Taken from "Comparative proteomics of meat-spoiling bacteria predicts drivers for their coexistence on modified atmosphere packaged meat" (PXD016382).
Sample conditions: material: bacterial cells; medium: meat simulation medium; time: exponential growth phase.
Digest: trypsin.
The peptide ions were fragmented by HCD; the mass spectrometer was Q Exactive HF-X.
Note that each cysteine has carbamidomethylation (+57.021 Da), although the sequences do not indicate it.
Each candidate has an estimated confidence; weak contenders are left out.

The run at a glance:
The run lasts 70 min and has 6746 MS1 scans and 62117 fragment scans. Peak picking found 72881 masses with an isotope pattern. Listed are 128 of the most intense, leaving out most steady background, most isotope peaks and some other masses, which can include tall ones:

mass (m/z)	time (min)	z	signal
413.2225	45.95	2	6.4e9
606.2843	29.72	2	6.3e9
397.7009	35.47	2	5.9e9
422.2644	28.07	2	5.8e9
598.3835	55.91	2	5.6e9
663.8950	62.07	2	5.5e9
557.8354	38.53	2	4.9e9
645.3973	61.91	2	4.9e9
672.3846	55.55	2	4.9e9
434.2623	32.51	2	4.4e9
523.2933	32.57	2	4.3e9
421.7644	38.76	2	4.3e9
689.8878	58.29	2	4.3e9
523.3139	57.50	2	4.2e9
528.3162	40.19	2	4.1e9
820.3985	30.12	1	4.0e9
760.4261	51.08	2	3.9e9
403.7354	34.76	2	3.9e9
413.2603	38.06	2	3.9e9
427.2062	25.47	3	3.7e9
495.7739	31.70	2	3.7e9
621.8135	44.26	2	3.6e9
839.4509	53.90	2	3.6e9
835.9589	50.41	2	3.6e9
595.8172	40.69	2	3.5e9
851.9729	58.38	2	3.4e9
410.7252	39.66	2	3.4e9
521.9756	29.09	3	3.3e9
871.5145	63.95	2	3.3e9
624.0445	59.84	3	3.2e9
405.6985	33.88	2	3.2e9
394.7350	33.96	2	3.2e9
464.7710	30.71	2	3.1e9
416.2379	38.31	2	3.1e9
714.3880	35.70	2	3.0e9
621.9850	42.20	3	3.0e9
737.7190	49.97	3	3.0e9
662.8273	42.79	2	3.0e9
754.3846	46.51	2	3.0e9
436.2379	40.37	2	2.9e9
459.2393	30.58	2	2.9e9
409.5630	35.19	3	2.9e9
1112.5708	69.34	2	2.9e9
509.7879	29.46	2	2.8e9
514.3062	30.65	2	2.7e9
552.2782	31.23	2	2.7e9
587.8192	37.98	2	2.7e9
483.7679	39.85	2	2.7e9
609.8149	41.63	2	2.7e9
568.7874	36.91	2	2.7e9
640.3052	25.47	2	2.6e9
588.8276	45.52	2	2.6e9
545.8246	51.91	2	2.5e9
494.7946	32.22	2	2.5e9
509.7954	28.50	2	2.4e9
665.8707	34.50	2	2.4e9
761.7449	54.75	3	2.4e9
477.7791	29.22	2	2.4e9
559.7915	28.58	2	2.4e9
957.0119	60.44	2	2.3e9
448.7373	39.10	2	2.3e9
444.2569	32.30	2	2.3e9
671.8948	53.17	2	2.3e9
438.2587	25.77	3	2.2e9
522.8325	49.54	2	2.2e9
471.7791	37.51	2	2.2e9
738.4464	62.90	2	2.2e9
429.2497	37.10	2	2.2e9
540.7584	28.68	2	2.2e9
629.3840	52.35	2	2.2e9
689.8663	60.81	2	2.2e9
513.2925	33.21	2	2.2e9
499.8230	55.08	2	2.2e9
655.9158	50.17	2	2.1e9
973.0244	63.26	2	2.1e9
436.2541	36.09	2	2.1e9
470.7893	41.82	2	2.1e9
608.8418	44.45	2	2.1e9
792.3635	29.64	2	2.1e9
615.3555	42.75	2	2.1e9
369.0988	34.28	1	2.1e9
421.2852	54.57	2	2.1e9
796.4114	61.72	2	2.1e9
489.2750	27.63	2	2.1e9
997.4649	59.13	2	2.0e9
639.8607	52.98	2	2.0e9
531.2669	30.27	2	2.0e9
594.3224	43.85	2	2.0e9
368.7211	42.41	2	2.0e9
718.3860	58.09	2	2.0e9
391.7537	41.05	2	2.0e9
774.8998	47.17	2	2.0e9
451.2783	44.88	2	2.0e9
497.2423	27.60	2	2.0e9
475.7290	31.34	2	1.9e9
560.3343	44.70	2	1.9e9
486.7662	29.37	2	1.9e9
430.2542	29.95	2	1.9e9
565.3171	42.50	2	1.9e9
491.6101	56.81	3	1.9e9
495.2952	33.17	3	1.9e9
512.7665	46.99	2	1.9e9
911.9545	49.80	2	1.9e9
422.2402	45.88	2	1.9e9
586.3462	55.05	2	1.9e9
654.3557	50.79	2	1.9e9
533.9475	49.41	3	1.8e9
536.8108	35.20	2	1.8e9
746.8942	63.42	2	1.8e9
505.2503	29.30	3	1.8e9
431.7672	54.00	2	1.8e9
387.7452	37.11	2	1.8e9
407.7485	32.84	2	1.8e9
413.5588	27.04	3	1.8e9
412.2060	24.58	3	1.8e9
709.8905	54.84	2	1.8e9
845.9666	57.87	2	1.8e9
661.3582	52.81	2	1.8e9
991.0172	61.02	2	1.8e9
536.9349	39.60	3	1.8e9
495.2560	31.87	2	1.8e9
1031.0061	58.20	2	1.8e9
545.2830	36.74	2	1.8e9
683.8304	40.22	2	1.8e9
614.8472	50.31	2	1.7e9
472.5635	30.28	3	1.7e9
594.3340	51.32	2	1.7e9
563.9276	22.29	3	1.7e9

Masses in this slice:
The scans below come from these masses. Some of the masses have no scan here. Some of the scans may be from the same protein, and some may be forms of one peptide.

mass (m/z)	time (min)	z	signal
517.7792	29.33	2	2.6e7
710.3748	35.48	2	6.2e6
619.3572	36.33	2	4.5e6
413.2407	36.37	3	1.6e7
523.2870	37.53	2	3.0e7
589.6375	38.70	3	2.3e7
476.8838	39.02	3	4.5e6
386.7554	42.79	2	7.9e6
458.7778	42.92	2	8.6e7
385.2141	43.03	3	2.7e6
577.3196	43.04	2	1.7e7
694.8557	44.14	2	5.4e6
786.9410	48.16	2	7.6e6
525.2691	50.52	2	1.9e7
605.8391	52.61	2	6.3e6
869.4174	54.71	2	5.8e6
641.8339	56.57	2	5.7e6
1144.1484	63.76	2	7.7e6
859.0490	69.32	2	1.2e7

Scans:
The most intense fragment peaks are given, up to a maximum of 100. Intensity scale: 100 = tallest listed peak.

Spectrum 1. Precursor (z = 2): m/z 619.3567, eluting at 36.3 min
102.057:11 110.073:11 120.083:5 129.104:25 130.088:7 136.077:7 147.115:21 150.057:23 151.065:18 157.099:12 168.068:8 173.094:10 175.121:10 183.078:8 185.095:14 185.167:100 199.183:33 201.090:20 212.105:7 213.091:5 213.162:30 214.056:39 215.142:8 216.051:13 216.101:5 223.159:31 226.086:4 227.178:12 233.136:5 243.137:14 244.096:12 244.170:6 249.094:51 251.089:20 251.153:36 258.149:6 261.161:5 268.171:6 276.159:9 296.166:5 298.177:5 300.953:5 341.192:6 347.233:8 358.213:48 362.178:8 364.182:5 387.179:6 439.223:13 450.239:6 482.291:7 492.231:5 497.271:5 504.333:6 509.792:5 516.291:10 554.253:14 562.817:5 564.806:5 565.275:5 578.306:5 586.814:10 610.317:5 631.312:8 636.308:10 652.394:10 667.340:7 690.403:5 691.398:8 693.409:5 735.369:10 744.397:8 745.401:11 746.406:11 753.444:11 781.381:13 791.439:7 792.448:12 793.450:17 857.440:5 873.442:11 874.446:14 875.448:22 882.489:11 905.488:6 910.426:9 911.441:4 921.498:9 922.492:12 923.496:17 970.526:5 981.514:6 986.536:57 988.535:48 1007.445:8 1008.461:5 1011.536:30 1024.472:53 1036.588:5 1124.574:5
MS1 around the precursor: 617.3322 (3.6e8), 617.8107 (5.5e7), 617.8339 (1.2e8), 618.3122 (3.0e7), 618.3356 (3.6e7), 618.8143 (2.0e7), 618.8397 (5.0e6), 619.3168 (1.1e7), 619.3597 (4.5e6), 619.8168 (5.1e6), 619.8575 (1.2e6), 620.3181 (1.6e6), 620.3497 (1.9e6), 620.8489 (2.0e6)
Putative peptide: IIEETGLAVHR - probable, 90%
Protein: Methylglyoxal synthase (mgsA, A0A4R9CJ63)
Annotated peaks: 199.183 is a2; 1011.536 is y9; 227.178 is b2; 102.057 is imm. E; 753.444 is y7; 110.073 is imm. H; 882.489 is y8; 175.121 is y1; 652.394 is y6; 482.291 is y4; 562.817 is y10++; 497.271 is y9-H2O++
Likely interfering peptide: TM[Oxidation]IELDGTPNK (2+), giving 147.115 is y1; 249.094 is b2; 261.161 is y2; 358.213 is y3; 362.178 is b3; 631.312 is y6; 744.397 is y7; 873.442 is y8

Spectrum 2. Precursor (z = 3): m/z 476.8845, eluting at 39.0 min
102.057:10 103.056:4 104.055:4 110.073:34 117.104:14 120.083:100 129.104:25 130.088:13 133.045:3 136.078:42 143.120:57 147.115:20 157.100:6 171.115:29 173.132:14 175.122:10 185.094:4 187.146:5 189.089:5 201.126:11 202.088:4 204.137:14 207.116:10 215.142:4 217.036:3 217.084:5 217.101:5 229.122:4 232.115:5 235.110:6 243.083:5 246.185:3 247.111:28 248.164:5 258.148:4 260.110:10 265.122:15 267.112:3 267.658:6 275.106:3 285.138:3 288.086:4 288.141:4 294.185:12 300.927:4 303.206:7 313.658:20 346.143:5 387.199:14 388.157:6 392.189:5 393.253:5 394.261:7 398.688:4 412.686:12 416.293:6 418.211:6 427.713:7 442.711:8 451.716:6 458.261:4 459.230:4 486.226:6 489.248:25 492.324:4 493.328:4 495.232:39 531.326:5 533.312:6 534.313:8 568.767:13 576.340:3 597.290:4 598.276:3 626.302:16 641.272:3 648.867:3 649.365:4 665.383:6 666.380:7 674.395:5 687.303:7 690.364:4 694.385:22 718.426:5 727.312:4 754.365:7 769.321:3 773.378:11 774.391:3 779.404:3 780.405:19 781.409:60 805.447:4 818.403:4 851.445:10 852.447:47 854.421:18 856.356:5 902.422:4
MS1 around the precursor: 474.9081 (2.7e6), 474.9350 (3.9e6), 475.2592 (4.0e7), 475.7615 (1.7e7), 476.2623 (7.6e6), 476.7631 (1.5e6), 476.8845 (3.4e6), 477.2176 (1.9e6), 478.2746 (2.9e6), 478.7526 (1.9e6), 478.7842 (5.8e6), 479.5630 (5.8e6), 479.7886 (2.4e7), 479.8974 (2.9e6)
Putative peptide: EYFSEFHANER - confident, 99%
Protein: Z1 domain-containing protein (MX635_10170, A0AAW8RBB1)
Annotated peaks: 120.083 is imm. F; 136.078 is imm. Y; 495.232 is y8++; 110.073 is imm. H; 489.248 is y4; 313.658 is y5++; 265.122 is a2; 568.767 is y9++; 773.378 is y6; 175.122 is y1; 102.057 is a1; 442.711 is y7-H2O++; 451.716 is y7++; 486.226 is y8-H2O++; 418.211 is y3; 902.422 is y7; 275.106 is b2-H2O

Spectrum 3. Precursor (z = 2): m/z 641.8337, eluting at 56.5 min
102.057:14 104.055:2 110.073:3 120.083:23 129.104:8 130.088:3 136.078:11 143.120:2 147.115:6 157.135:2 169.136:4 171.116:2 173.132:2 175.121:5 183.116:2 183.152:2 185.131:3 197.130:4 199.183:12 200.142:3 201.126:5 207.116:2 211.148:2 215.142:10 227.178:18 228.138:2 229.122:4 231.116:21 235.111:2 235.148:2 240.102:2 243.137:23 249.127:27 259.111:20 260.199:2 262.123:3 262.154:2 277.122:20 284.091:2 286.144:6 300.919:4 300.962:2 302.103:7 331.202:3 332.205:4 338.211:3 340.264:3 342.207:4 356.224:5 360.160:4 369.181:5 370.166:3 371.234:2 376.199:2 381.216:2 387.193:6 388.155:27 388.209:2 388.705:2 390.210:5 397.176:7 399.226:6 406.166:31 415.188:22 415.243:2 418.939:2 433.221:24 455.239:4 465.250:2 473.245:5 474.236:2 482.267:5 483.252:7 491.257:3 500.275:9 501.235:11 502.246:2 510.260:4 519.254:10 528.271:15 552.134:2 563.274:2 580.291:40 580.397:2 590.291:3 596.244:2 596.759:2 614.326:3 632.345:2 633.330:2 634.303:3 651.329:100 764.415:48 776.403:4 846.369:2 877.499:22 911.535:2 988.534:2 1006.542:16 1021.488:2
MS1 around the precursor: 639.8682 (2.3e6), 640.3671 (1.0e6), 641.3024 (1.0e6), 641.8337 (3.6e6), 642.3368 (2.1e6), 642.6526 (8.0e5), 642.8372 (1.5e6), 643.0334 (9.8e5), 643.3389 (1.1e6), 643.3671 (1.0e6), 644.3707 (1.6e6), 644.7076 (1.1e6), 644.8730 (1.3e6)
Putative peptide: EFELIAFGNSR - confident, 99%
Protein: Z1 domain-containing protein (MX635_10170, A0AAW8RBB1)
Annotated peaks: 651.329 is y6; 764.415 is y7; 580.291 is y5; 406.166 is b3; 388.155 is b3-H2O; 249.127 is a2; 433.221 is y4; 120.083 is imm. F; 243.137 is int. EL; 877.499 is y8; 277.122 is b2; 259.111 is b2-H2O; 227.178 is int. LI; 1006.542 is y9; 102.057 is a1; 199.183 is int. LI-CO; 519.254 is b4; 215.142 is int. EL-CO; 175.121 is y1; 356.224 is int. ELI; 390.210 is int. FEL; 614.326 is b5-H2O; 185.131 is int. IA; 491.257 is a4; 634.303 is y6-NH3; 338.211 is int. ELI-H2O; 376.199 is y3; 262.154 is y2; 157.135 is int. IA-CO; 988.534 is y9-H2O

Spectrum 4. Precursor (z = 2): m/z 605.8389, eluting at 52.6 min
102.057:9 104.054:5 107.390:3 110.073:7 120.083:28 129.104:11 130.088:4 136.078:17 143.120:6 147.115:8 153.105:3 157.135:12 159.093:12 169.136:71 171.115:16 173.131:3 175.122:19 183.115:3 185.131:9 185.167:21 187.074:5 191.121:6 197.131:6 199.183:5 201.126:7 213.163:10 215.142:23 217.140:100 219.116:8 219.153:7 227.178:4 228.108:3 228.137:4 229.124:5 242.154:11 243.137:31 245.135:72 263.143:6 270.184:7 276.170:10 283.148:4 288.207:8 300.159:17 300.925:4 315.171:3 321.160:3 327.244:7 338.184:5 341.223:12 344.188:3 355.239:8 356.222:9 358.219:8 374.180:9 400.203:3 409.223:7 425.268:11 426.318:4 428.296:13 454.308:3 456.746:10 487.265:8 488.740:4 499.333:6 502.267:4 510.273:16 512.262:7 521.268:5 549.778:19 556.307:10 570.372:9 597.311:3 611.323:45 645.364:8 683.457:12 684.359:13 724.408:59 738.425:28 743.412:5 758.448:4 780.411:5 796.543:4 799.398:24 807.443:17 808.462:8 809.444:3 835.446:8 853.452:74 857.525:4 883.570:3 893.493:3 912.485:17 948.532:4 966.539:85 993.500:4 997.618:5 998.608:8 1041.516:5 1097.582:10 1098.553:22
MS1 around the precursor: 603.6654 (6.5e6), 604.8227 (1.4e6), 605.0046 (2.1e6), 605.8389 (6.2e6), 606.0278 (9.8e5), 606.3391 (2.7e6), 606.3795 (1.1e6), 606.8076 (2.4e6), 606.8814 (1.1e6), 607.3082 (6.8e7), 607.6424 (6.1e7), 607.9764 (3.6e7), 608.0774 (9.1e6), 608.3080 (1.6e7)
Putative peptide: LMIELTTAYR - confident, 99%
Protein: Methylglyoxal synthase (mgsA, A0A4R9CJ63)
Annotated peaks: 217.140 is a2; 966.539 is y8; 853.452 is y7; 245.135 is b2; 724.408 is y6; 611.323 is y5; 243.137 is int. IE; 215.142 is int. LT; 175.122 is y1; 136.078 is imm. Y; 510.273 is y4; 1097.582 is y9; 374.180 is int. MIE; 356.222 is int. IEL; 102.057 is imm. E; 487.265 is b4; 358.219 is b3; 835.446 is y7-H2O; 409.223 is y3; 197.131 is int. LT-H2O; 104.054 is imm. M; 338.184 is y2; 948.532 is y8-H2O; 321.160 is y2-NH3; 344.188 is int. ELT
Likely interfering peptide: VLNSLLAAPIAK (2+), giving 147.115 is y1; 213.163 is b2; 499.333 is y5; 570.372 is y6; 683.457 is y7; 796.543 is y8; 883.570 is y9; 997.618 is y10

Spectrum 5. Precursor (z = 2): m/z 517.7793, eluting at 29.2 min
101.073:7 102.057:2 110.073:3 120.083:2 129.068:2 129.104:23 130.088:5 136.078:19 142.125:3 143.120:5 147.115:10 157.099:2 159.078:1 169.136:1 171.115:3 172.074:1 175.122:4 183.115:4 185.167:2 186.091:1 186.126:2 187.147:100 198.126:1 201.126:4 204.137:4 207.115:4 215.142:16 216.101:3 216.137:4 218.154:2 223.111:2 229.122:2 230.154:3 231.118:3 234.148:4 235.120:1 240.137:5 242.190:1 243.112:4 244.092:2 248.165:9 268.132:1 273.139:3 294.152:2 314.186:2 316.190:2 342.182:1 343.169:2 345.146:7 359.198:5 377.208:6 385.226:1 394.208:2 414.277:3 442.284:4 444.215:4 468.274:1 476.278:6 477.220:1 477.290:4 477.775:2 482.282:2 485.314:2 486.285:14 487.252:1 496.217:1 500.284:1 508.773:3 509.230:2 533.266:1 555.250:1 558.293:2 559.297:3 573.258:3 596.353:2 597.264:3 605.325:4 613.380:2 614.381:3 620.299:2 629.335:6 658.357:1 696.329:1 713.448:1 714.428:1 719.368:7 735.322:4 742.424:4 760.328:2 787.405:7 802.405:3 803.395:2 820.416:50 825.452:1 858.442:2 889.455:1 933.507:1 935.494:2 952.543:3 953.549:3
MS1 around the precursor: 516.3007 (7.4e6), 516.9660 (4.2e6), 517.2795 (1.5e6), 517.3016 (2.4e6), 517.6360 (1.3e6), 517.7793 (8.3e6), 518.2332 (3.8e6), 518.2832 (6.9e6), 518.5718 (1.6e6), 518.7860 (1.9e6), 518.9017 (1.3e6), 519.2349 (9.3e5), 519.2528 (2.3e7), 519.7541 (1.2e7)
Putative peptide: TITNEVETK - confident, 99%
Protein: Methylglyoxal synthase (mgsA, A0A4R9CJ63)
Annotated peaks: 187.147 is a2; 820.416 is y7; 129.104 is y1-H2O; 215.142 is b2; 147.115 is y1; 248.165 is y2; 719.368 is y6; 345.146 is int. TNE; 377.208 is y3; 476.278 is y4; 359.198 is y3-H2O; 130.088 is y1-NH3; 444.215 is int. TNEV; 605.325 is y5; 201.126 is int. EV-CO; 230.154 is y2-H2O; 216.101 is int. TN; 802.405 is y7-H2O; 508.773 is precursor-H2O++; 803.395 is y7-NH3; 229.122 is int. EV; 316.190 is b3; 102.057 is imm. E; 933.507 is y8; 658.357 is b6

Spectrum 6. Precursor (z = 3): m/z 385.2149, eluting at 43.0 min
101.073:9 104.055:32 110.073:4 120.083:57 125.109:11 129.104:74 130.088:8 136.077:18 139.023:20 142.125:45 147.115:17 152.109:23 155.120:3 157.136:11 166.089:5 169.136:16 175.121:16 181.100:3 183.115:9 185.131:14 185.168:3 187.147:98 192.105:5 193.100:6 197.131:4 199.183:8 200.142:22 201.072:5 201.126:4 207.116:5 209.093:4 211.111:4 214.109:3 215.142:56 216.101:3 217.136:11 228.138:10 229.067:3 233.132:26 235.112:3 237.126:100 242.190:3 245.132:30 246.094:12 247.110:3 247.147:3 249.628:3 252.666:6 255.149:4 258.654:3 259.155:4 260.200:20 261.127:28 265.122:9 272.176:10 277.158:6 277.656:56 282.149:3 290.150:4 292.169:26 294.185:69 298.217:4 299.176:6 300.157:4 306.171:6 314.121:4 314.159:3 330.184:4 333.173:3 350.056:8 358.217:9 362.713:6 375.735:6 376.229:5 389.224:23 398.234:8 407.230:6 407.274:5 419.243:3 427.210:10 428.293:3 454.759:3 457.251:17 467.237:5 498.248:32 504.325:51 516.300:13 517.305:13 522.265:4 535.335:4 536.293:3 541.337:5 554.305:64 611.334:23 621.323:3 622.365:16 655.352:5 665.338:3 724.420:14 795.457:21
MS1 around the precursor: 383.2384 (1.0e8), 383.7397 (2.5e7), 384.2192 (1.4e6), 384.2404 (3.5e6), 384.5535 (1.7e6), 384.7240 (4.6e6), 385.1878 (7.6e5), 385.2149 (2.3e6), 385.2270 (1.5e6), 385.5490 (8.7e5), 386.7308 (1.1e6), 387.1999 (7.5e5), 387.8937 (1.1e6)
Putative peptide: MNIALIAHDR - probable, 90%
Protein: Methylglyoxal synthase (mgsA, A0A4R9CJ63)
Annotated peaks: 498.248 is y4; 104.055 is imm. M; 611.334 is y5; 389.224 is y7-H2O++; 795.457 is y7; 175.121 is y1; 724.420 is y6; 246.094 is b2; 427.210 is y3; 398.234 is y7++; 362.713 is y6++; 306.171 is y5++; 110.073 is imm. H; 290.150 is y2; 249.628 is y4++; 229.067 is b2-NH3; 214.109 is y3++

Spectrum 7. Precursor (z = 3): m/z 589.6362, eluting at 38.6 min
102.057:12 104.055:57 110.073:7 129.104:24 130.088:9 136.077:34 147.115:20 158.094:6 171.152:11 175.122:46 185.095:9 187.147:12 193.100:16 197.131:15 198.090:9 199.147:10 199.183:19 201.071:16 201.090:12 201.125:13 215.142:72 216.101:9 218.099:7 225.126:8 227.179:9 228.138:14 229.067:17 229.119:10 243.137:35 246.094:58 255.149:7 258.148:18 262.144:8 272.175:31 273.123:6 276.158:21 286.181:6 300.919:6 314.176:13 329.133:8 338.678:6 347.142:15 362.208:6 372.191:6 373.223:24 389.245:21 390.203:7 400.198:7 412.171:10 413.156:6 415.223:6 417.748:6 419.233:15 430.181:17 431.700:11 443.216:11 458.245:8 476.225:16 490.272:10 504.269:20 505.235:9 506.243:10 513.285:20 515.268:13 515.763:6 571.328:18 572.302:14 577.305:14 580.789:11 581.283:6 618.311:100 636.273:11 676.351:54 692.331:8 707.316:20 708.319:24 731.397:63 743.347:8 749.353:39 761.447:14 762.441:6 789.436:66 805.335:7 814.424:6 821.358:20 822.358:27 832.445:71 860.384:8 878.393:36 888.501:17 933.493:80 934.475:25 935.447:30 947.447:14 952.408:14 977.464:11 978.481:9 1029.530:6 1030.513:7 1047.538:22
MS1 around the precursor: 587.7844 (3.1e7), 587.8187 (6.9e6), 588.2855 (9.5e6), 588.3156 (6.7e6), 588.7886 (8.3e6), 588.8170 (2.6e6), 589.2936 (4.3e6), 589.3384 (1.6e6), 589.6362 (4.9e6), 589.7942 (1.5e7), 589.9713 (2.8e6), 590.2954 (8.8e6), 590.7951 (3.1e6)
Putative peptide: no confident match

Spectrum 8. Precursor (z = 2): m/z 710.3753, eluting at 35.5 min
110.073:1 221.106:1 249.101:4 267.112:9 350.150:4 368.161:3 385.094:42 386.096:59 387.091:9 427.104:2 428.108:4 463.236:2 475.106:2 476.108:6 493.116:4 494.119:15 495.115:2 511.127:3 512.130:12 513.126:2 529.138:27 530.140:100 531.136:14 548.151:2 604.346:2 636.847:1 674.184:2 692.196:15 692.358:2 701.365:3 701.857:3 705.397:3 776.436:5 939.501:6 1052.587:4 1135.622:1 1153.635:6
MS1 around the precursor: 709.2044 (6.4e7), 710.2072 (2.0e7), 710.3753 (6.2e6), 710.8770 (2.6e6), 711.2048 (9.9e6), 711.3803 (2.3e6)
Putative peptide: EHTLYATGTTGLR - probable, 90%
Protein: Methylglyoxal synthase (mgsA, A0A4R9CJ63)
Annotated peaks: 267.112 is b2; 939.501 is y9; 1153.635 is y11; 776.436 is y8; 350.150 is b3-H2O; 249.101 is b2-H2O; 1052.587 is y10; 701.365 is precursor-H2O++; 368.161 is b3; 705.397 is y7; 701.857 is precursor-NH3++; 463.236 is b4-H2O; 604.346 is y6; 1135.622 is y11-H2O; 110.073 is imm. H; 636.847 is y12-H2O++

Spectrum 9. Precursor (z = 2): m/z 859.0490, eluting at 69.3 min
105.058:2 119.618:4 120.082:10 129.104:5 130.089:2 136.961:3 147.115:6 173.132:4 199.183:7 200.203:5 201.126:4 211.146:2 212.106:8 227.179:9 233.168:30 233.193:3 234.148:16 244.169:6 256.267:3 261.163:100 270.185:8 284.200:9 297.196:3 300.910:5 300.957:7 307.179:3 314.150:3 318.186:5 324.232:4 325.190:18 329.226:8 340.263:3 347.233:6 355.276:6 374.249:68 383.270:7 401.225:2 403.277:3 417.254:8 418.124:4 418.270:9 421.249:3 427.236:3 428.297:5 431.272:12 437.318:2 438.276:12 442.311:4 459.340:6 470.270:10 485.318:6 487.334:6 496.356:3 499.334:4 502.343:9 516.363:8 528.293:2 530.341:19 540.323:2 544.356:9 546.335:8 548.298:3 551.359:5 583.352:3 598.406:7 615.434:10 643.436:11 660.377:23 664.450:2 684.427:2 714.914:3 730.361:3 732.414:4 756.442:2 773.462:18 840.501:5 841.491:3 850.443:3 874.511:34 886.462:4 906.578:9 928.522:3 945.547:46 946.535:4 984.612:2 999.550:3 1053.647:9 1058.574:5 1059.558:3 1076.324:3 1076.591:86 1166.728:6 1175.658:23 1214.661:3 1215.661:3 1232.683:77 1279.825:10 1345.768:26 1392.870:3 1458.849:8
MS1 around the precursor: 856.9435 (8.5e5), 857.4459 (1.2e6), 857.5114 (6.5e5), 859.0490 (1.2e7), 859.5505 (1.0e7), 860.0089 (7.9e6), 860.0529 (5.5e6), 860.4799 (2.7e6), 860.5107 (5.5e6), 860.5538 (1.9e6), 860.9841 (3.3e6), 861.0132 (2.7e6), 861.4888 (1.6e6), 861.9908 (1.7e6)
Putative peptide: NPLIILFPIILPEPK - probable, 90%
Protein: Z1 domain-containing protein (MX635_10170, A0AAW8RBB1)
Annotated peaks: 325.190 is b3; 438.276 is b4; 470.270 is y4; 120.082 is imm. F; 1279.825 is y11; 906.578 is y8; 1053.647 is y9; 212.106 is b2; 1166.728 is y10; 147.115 is y1; 244.169 is y2; 551.359 is b5; 129.104 is y1-H2O; 297.196 is a3; 583.352 is y5; 307.179 is b3-H2O; 421.249 is b4-NH3; 130.089 is y1-NH3; 664.450 is b6
Likely interfering peptide: LFLLGVMATLNQALSK (2+), giving 234.148 is y2; 261.163 is b2; 347.233 is y3; 374.249 is b3; 418.270 is y4; 487.334 is b4; 544.356 is b5; 546.335 is y5; 660.377 is y6; 773.462 is y7; 874.511 is y8; 945.547 is y9; 1076.591 is y10; 1175.658 is y11; 1232.683 is y12; 1345.768 is y13; 1458.849 is y14

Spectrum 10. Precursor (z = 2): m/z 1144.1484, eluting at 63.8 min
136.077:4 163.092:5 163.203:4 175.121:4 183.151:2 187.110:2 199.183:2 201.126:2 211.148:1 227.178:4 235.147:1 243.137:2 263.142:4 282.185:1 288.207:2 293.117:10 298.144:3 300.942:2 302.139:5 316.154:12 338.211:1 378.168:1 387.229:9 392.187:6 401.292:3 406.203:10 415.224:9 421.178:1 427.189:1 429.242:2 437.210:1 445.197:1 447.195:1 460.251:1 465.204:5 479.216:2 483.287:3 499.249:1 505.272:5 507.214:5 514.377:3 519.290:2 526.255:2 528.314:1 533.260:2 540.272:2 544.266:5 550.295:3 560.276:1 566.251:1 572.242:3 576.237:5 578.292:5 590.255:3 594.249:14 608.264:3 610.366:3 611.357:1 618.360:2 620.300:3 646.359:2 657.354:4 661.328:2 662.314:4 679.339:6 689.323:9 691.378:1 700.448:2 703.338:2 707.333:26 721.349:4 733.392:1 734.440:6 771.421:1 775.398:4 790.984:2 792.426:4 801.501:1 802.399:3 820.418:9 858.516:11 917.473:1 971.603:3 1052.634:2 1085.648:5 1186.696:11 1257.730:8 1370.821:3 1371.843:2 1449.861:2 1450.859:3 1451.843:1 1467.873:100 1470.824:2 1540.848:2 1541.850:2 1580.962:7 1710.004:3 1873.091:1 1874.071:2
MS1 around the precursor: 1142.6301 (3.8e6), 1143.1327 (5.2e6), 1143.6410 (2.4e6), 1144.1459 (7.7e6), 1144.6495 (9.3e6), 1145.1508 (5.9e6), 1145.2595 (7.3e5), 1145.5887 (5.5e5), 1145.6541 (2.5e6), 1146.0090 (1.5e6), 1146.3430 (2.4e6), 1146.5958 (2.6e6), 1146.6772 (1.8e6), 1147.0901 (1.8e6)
Putative peptide: LSDVYEIPLATNIGTGEILLR - confident, 99%
Protein: Methylglyoxal synthase (mgsA, A0A4R9CJ63)
Annotated peaks: 1467.873 is y14; 707.333 is b6; 316.154 is b3; 1186.696 is y11; 858.516 is y8; 406.203 is int. YEI; 293.117 is int. YE; 387.229 is a4; 415.224 is b4; 689.323 is b6-H2O; 820.418 is b7; 1257.730 is y12; 1580.962 is y15; 679.339 is a6; 392.187 is int. VYE; 734.440 is y14++; 578.292 is b5; 302.139 is int. SDV; 465.204 is int. SDVY; 1085.648 is y10; 505.272 is int. VYEI; 507.214 is int. DVYE; 792.426 is a7; 263.142 is int. VY; 136.077 is imm. Y; 175.121 is y1; 227.178 is int. IL; 1450.859 is y14-H2O iso1; 1710.004 is y16; 401.292 is y3; 550.295 is a5; 298.144 is b3-H2O; 971.603 is y9; 610.366 is int. PLATNI; 514.377 is y4; 1370.821 is y13; 700.448 is y6; 288.207 is y2; 199.183 is int. IL-CO; 1449.861 is y14-H2O; 790.984 is y15++; 243.137 is int. EI; 201.126 is b2; 183.151 is int. IP-CO; 235.147 is int. VY-CO; 378.168 is int. DVY; 801.501 is y7; 560.276 is b5-H2O; 282.185 is int. PLA; 917.473 is b8; 211.148 is int. IP

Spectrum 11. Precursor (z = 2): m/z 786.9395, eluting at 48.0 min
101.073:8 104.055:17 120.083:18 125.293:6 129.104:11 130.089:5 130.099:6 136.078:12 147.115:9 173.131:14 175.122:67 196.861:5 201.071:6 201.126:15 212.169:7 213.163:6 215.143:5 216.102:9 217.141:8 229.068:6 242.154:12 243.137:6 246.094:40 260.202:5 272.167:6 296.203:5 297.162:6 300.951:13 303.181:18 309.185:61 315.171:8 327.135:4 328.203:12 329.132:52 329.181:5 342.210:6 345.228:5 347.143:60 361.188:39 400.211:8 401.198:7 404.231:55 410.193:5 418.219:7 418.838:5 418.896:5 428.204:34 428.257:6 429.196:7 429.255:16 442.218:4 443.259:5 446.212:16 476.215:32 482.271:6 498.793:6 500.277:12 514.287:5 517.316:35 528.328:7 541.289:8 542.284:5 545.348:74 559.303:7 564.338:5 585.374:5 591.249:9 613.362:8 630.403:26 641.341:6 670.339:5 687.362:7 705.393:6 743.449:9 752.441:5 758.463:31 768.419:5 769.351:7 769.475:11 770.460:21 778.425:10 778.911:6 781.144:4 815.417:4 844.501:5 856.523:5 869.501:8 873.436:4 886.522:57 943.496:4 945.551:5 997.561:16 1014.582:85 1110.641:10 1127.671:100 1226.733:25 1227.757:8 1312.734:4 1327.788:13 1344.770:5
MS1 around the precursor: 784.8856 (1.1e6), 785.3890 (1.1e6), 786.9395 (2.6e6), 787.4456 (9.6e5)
Putative peptide: MNTVLQQQLLTQR - confident, 99%
Protein: Z1 domain-containing protein (MX635_10170, A0AAW8RBB1)
Annotated peaks: 1127.671 is y9; 1014.582 is y8; 175.122 is y1; 347.143 is b3; 886.522 is y7; 404.231 is y3; 329.132 is b3-H2O; 246.094 is b2; 517.316 is y4; 428.204 is b4-H2O; 758.463 is y6; 630.403 is y5; 1226.733 is y10; 303.181 is y2; 104.055 is imm. M; 997.561 is y8-NH3; 446.212 is b4; 201.126 is int. TV; 173.131 is int. TV-CO; 1327.788 is y11; 242.154 is int. LQ; 1110.641 is y9-NH3; 778.425 is precursor-NH3++; 216.102 is int. NT; 315.171 is int. NTV; 869.501 is y7-NH3; 101.073 is imm. Q; 541.289 is b5-H2O; 559.303 is b5; 418.219 is a4; 687.362 is b6; 428.257 is int. NTVL; 229.068 is b2-NH3; 297.162 is int. NTV-H2O; 498.793 is y8-H2O++; 213.163 is int. VL; 215.143 is int. LT; 564.338 is y9++; 815.417 is b7

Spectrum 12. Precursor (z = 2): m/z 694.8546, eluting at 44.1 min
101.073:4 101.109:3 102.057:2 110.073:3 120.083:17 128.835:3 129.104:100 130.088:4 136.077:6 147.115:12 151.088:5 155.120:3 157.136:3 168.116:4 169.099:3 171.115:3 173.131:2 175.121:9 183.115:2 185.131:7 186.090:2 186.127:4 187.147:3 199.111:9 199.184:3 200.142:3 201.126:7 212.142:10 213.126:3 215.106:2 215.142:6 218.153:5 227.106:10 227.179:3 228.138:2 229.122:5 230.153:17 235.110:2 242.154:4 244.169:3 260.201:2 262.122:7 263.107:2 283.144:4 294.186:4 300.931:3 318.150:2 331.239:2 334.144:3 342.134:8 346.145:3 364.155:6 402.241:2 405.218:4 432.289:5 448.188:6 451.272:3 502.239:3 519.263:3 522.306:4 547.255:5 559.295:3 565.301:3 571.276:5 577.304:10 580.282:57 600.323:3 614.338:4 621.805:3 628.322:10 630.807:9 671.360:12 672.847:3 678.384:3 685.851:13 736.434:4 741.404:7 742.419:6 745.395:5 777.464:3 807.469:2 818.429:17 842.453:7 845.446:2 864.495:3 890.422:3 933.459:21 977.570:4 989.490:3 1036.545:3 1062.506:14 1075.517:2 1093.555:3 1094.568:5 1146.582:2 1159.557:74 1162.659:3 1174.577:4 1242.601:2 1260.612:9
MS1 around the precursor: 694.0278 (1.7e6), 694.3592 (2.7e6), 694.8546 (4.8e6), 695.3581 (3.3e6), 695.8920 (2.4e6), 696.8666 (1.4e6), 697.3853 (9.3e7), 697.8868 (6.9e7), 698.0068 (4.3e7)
Putative peptide: KTPEDFGYYIR - confident, 99%
Protein: Z1 domain-containing protein (MX635_10170, A0AAW8RBB1)
Annotated peaks: 1159.557 is y9; 580.282 is y9++; 933.459 is y7; 120.083 is imm. F; 818.429 is y6; 230.153 is b2; 1062.506 is y8; 685.851 is precursor-H2O++; 671.360 is y5; 227.106 is int. PE; 212.142 is b2-H2O; 1260.612 is y10; 199.111 is int. TP; 630.807 is y10++; 175.121 is y1; 342.134 is int. PED; 136.077 is imm. Y; 571.276 is b5; 614.338 is y4; 213.126 is b2-NH3; 101.109 is a1; 171.115 is int. TP-CO; 621.805 is y10-H2O++; 451.272 is y3; 263.107 is int. DF; 102.057 is imm. E; 1242.601 is y10-H2O; 235.110 is int. DF-CO

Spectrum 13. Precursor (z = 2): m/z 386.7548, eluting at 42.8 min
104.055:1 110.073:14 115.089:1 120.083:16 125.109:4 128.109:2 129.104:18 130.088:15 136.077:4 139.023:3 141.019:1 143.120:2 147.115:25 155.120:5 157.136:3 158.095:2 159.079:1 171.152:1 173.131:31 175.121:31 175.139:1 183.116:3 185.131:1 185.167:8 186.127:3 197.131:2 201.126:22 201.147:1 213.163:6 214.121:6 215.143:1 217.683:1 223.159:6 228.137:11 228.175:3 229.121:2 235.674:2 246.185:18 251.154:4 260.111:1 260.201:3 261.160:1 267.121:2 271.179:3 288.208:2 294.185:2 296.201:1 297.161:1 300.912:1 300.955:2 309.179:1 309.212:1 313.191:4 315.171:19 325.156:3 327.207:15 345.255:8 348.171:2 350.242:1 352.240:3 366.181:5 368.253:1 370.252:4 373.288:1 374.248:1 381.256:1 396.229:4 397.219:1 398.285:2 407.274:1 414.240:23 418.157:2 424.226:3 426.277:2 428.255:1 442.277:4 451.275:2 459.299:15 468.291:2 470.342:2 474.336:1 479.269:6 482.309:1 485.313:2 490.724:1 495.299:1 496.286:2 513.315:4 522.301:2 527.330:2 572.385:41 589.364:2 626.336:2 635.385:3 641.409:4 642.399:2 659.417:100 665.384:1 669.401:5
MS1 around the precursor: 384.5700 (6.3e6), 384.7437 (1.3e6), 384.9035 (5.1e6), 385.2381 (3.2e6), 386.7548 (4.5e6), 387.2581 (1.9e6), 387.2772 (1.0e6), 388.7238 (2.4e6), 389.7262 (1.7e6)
Putative peptide: LSLNVVK - confident, 98%
Protein: Z1 domain-containing protein (MX635_10170, A0AAW8RBB1)
Annotated peaks: 659.417 is y6; 572.385 is y5; 173.131 is a2; 147.115 is y1; 414.240 is int. SLNV; 201.126 is b2; 315.171 is int. SLN; 246.185 is y2; 129.104 is y1-H2O; 459.299 is y4; 327.207 is int. LNV; 130.088 is y1-NH3; 228.137 is int. LN; 345.255 is y3; 214.121 is int. NV; 641.409 is y6-H2O; 313.191 is int. NVV; 442.277 is y4-NH3; 186.127 is int. NV-CO; 183.116 is b2-H2O; 228.175 is y2-H2O; 426.277 is int. LNVV; 527.330 is b5; 428.255 is b4; 296.201 is b3-H2O; 297.161 is int. SLN-H2O

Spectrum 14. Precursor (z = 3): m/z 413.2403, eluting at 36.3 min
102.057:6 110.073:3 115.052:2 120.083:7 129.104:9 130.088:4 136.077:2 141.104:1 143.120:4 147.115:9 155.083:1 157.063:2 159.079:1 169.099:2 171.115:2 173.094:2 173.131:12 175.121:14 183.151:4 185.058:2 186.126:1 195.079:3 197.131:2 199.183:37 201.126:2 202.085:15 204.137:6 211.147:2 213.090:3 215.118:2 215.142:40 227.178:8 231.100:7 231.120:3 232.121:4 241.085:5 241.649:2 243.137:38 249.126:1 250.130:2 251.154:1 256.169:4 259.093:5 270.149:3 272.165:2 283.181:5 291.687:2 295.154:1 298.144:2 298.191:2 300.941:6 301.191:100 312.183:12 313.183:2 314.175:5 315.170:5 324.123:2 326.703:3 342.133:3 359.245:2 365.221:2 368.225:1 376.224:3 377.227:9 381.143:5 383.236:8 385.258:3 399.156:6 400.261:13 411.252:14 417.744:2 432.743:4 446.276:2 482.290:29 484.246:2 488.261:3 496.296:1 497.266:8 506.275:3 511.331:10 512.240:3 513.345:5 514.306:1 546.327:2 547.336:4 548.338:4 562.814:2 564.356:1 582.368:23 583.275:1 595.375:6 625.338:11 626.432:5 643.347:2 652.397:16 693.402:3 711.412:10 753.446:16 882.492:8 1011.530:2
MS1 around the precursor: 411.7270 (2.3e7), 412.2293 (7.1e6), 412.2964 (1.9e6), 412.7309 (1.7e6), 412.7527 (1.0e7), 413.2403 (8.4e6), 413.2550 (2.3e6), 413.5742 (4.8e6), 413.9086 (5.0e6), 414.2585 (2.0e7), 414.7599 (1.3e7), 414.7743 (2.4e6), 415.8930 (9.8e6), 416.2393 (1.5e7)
Same neutral mass as scan 1, in a different charge state and at about the same time. Recurring here: scan 1's b2, y1, y4, y6, y7, y8, y9 and y10++.
Putative peptide: IIEETGLAVHR - confident, 99%
Protein: Methylglyoxal synthase (mgsA, A0A4R9CJ63)
Annotated peaks: 199.183 is a2; 482.290 is y4; 753.446 is y7; 652.397 is y6; 175.121 is y1; 411.252 is y3; 312.183 is y2; 377.227 is y7++; 227.178 is b2; 497.266 is y9-H2O++; 882.492 is y8; 102.057 is imm. E; 595.375 is y5; 432.743 is y8-H2O++; 506.275 is y9++; 326.703 is y6++; 110.073 is imm. H; 272.165 is int. TGL; 1011.530 is y9; 298.191 is y5++; 241.649 is y4++; 562.814 is y10++; 368.225 is y7-H2O++; 295.154 is y2-NH3
Likely interfering peptide: IEAPIPGK (2+), giving 147.115 is y1; 204.137 is y2; 243.137 is b2; 301.191 is y3; 314.175 is b3; 511.331 is y5; 582.368 is y6; 711.412 is y7

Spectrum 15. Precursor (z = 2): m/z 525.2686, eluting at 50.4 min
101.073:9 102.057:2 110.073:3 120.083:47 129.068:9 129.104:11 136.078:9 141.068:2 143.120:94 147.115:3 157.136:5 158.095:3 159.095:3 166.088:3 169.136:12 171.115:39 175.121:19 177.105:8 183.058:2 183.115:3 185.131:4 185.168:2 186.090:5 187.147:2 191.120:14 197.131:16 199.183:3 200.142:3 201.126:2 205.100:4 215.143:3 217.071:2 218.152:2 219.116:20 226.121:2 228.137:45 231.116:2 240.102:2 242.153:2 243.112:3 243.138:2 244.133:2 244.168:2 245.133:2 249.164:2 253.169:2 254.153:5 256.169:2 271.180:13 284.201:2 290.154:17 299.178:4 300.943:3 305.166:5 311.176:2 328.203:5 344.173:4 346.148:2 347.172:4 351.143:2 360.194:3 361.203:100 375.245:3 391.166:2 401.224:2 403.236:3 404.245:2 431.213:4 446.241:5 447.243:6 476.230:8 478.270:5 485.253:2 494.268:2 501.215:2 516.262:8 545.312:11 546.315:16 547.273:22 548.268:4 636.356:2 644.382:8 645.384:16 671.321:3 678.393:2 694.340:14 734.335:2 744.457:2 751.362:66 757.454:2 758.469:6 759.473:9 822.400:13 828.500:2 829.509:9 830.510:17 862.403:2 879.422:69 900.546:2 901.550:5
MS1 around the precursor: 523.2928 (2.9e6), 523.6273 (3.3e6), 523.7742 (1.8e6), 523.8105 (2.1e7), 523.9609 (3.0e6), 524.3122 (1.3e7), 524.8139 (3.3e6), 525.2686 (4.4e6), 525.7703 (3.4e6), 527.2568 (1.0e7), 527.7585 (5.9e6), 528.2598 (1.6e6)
Putative peptide: GLGAGFADWR - confident, 99%
Protein: Methylglyoxal synthase (mgsA, A0A4R9CJ63)
Annotated peaks: 361.203 is y2; 143.120 is a2; 879.422 is y8; 751.362 is y6; 120.083 is imm. F; 228.137 is b3; 171.115 is b2; 547.273 is y4; 175.121 is y1; 694.340 is y5; 271.180 is a4; 822.400 is y7; 101.073 is int. GA-CO; 129.068 is int. GA; 516.262 is precursor-H2O++; 476.230 is y3; 177.105 is int. GF-CO; 186.090 is int. GAG; 299.178 is b4; 205.100 is int. GF; 344.173 is y2-NH3; 431.213 is y8-H2O++; 200.142 is a3; 159.095 is imm. W; 671.321 is b8-H2O; 158.095 is y1-NH3; 485.253 is b6-H2O; 242.153 is int. LGA; 862.403 is y8-NH3; 734.335 is y6-NH3; 391.166 is int. GFAD
Likely interfering peptide: FAALVVVGDR (2+), giving 219.116 is b2; 290.154 is b3; 347.172 is y3; 403.236 is b4; 446.241 is y4; 545.312 is y5; 644.382 is y6; 828.500 is y8

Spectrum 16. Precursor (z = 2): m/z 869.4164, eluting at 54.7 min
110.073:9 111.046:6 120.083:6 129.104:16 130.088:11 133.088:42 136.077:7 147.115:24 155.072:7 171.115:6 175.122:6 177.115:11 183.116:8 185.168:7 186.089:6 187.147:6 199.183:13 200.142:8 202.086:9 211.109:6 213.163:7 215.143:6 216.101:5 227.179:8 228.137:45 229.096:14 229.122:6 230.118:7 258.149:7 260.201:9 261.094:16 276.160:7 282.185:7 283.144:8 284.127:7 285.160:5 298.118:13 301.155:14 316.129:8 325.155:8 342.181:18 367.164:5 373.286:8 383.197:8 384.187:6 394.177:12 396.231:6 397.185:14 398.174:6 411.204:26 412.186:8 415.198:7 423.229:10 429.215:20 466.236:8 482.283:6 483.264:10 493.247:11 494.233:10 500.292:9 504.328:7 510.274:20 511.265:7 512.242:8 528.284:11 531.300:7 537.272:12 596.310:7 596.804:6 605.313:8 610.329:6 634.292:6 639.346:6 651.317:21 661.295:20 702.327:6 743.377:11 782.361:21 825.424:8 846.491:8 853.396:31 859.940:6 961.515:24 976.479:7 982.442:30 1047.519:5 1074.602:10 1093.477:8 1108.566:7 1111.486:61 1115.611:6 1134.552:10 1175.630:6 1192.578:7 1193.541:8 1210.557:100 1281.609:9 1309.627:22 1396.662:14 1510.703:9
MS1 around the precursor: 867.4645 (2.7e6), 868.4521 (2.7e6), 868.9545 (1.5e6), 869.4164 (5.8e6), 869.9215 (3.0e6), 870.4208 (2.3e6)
Putative peptide: LNNSVVEEAMNNFEK - probable, 90%
Protein: Z1 domain-containing protein (MX635_10170, A0AAW8RBB1)
Annotated peaks: 1210.557 is y10; 1111.486 is y9; 228.137 is b2; 853.396 is y7; 982.442 is y8; 411.204 is b4-H2O; 147.115 is y1; 1309.627 is y11; 651.317 is y5; 782.361 is y6; 429.215 is b4; 510.274 is b5-H2O; 342.181 is b3; 129.104 is y1-H2O; 229.096 is int. NN; 1396.662 is y12; 301.155 is int. NSV; 298.118 is int. NNS-H2O; 537.272 is y4; 528.284 is b5; 130.088 is y1-NH3; 423.229 is y3; 500.292 is a5; 202.086 is int. NS; 1510.703 is y13; 316.129 is int. NNS; 200.142 is a2; 1193.541 is y10-NH3; 325.155 is b3-NH3; 1093.477 is y9-H2O; 283.144 is int. NSV-H2O; 412.186 is b4-NH3; 276.160 is y2; 258.149 is y2-H2O; 415.198 is int. NNSV; 211.109 is b2-NH3; 120.083 is imm. F; 229.122 is int. VE; 634.292 is y5-NH3; 610.329 is b6-NH3

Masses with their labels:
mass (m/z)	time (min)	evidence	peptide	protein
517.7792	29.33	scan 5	TITNEVETK	mgsA
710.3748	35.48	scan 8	EHTLYATGTTGLR	mgsA
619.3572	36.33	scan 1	IIEETGLAVHR	mgsA
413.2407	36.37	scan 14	IIEETGLAVHR	mgsA
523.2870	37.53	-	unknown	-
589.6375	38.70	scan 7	unknown	-
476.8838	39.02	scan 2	EYFSEFHANER	Z1 domain-containing protein (A0AAW8RBB1)
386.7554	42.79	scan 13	LSLNVVK	Z1 domain-containing protein (A0AAW8RBB1)
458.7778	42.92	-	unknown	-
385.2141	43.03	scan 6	MNIALIAHDR	mgsA
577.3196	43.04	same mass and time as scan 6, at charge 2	MNIALIAHDR	mgsA
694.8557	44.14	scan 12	KTPEDFGYYIR	Z1 domain-containing protein (A0AAW8RBB1)
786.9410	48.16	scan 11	MNTVLQQQLLTQR	Z1 domain-containing protein (A0AAW8RBB1)
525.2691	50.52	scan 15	GLGAGFADWR	mgsA
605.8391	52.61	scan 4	LMIELTTAYR	mgsA
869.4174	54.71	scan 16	LNNSVVEEAMNNFEK	Z1 domain-containing protein (A0AAW8RBB1)
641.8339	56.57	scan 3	EFELIAFGNSR	Z1 domain-containing protein (A0AAW8RBB1)
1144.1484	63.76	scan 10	LSDVYEIPLATNIGTGEILLR	mgsA
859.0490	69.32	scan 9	NPLIILFPIILPEPK	Z1 domain-containing protein (A0AAW8RBB1)

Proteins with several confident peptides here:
- Scans 1, 4, 5, 6, 8, 10, 14 and 15: 7 peptides of Methylglyoxal synthase (mgsA, A0A4R9CJ63). These scans cover residues 1-10, 14-23, 28-51 and 97-136 of its 140 residues.
- Scans 2, 3, 9, 11, 12, 13 and 16: 7 peptides of Z1 domain-containing protein (MX635_10170, A0AAW8RBB1). These scans cover residues 602-612, 652-658, 704-718, 750-760, 787-812 and 851-863 of its 876 residues.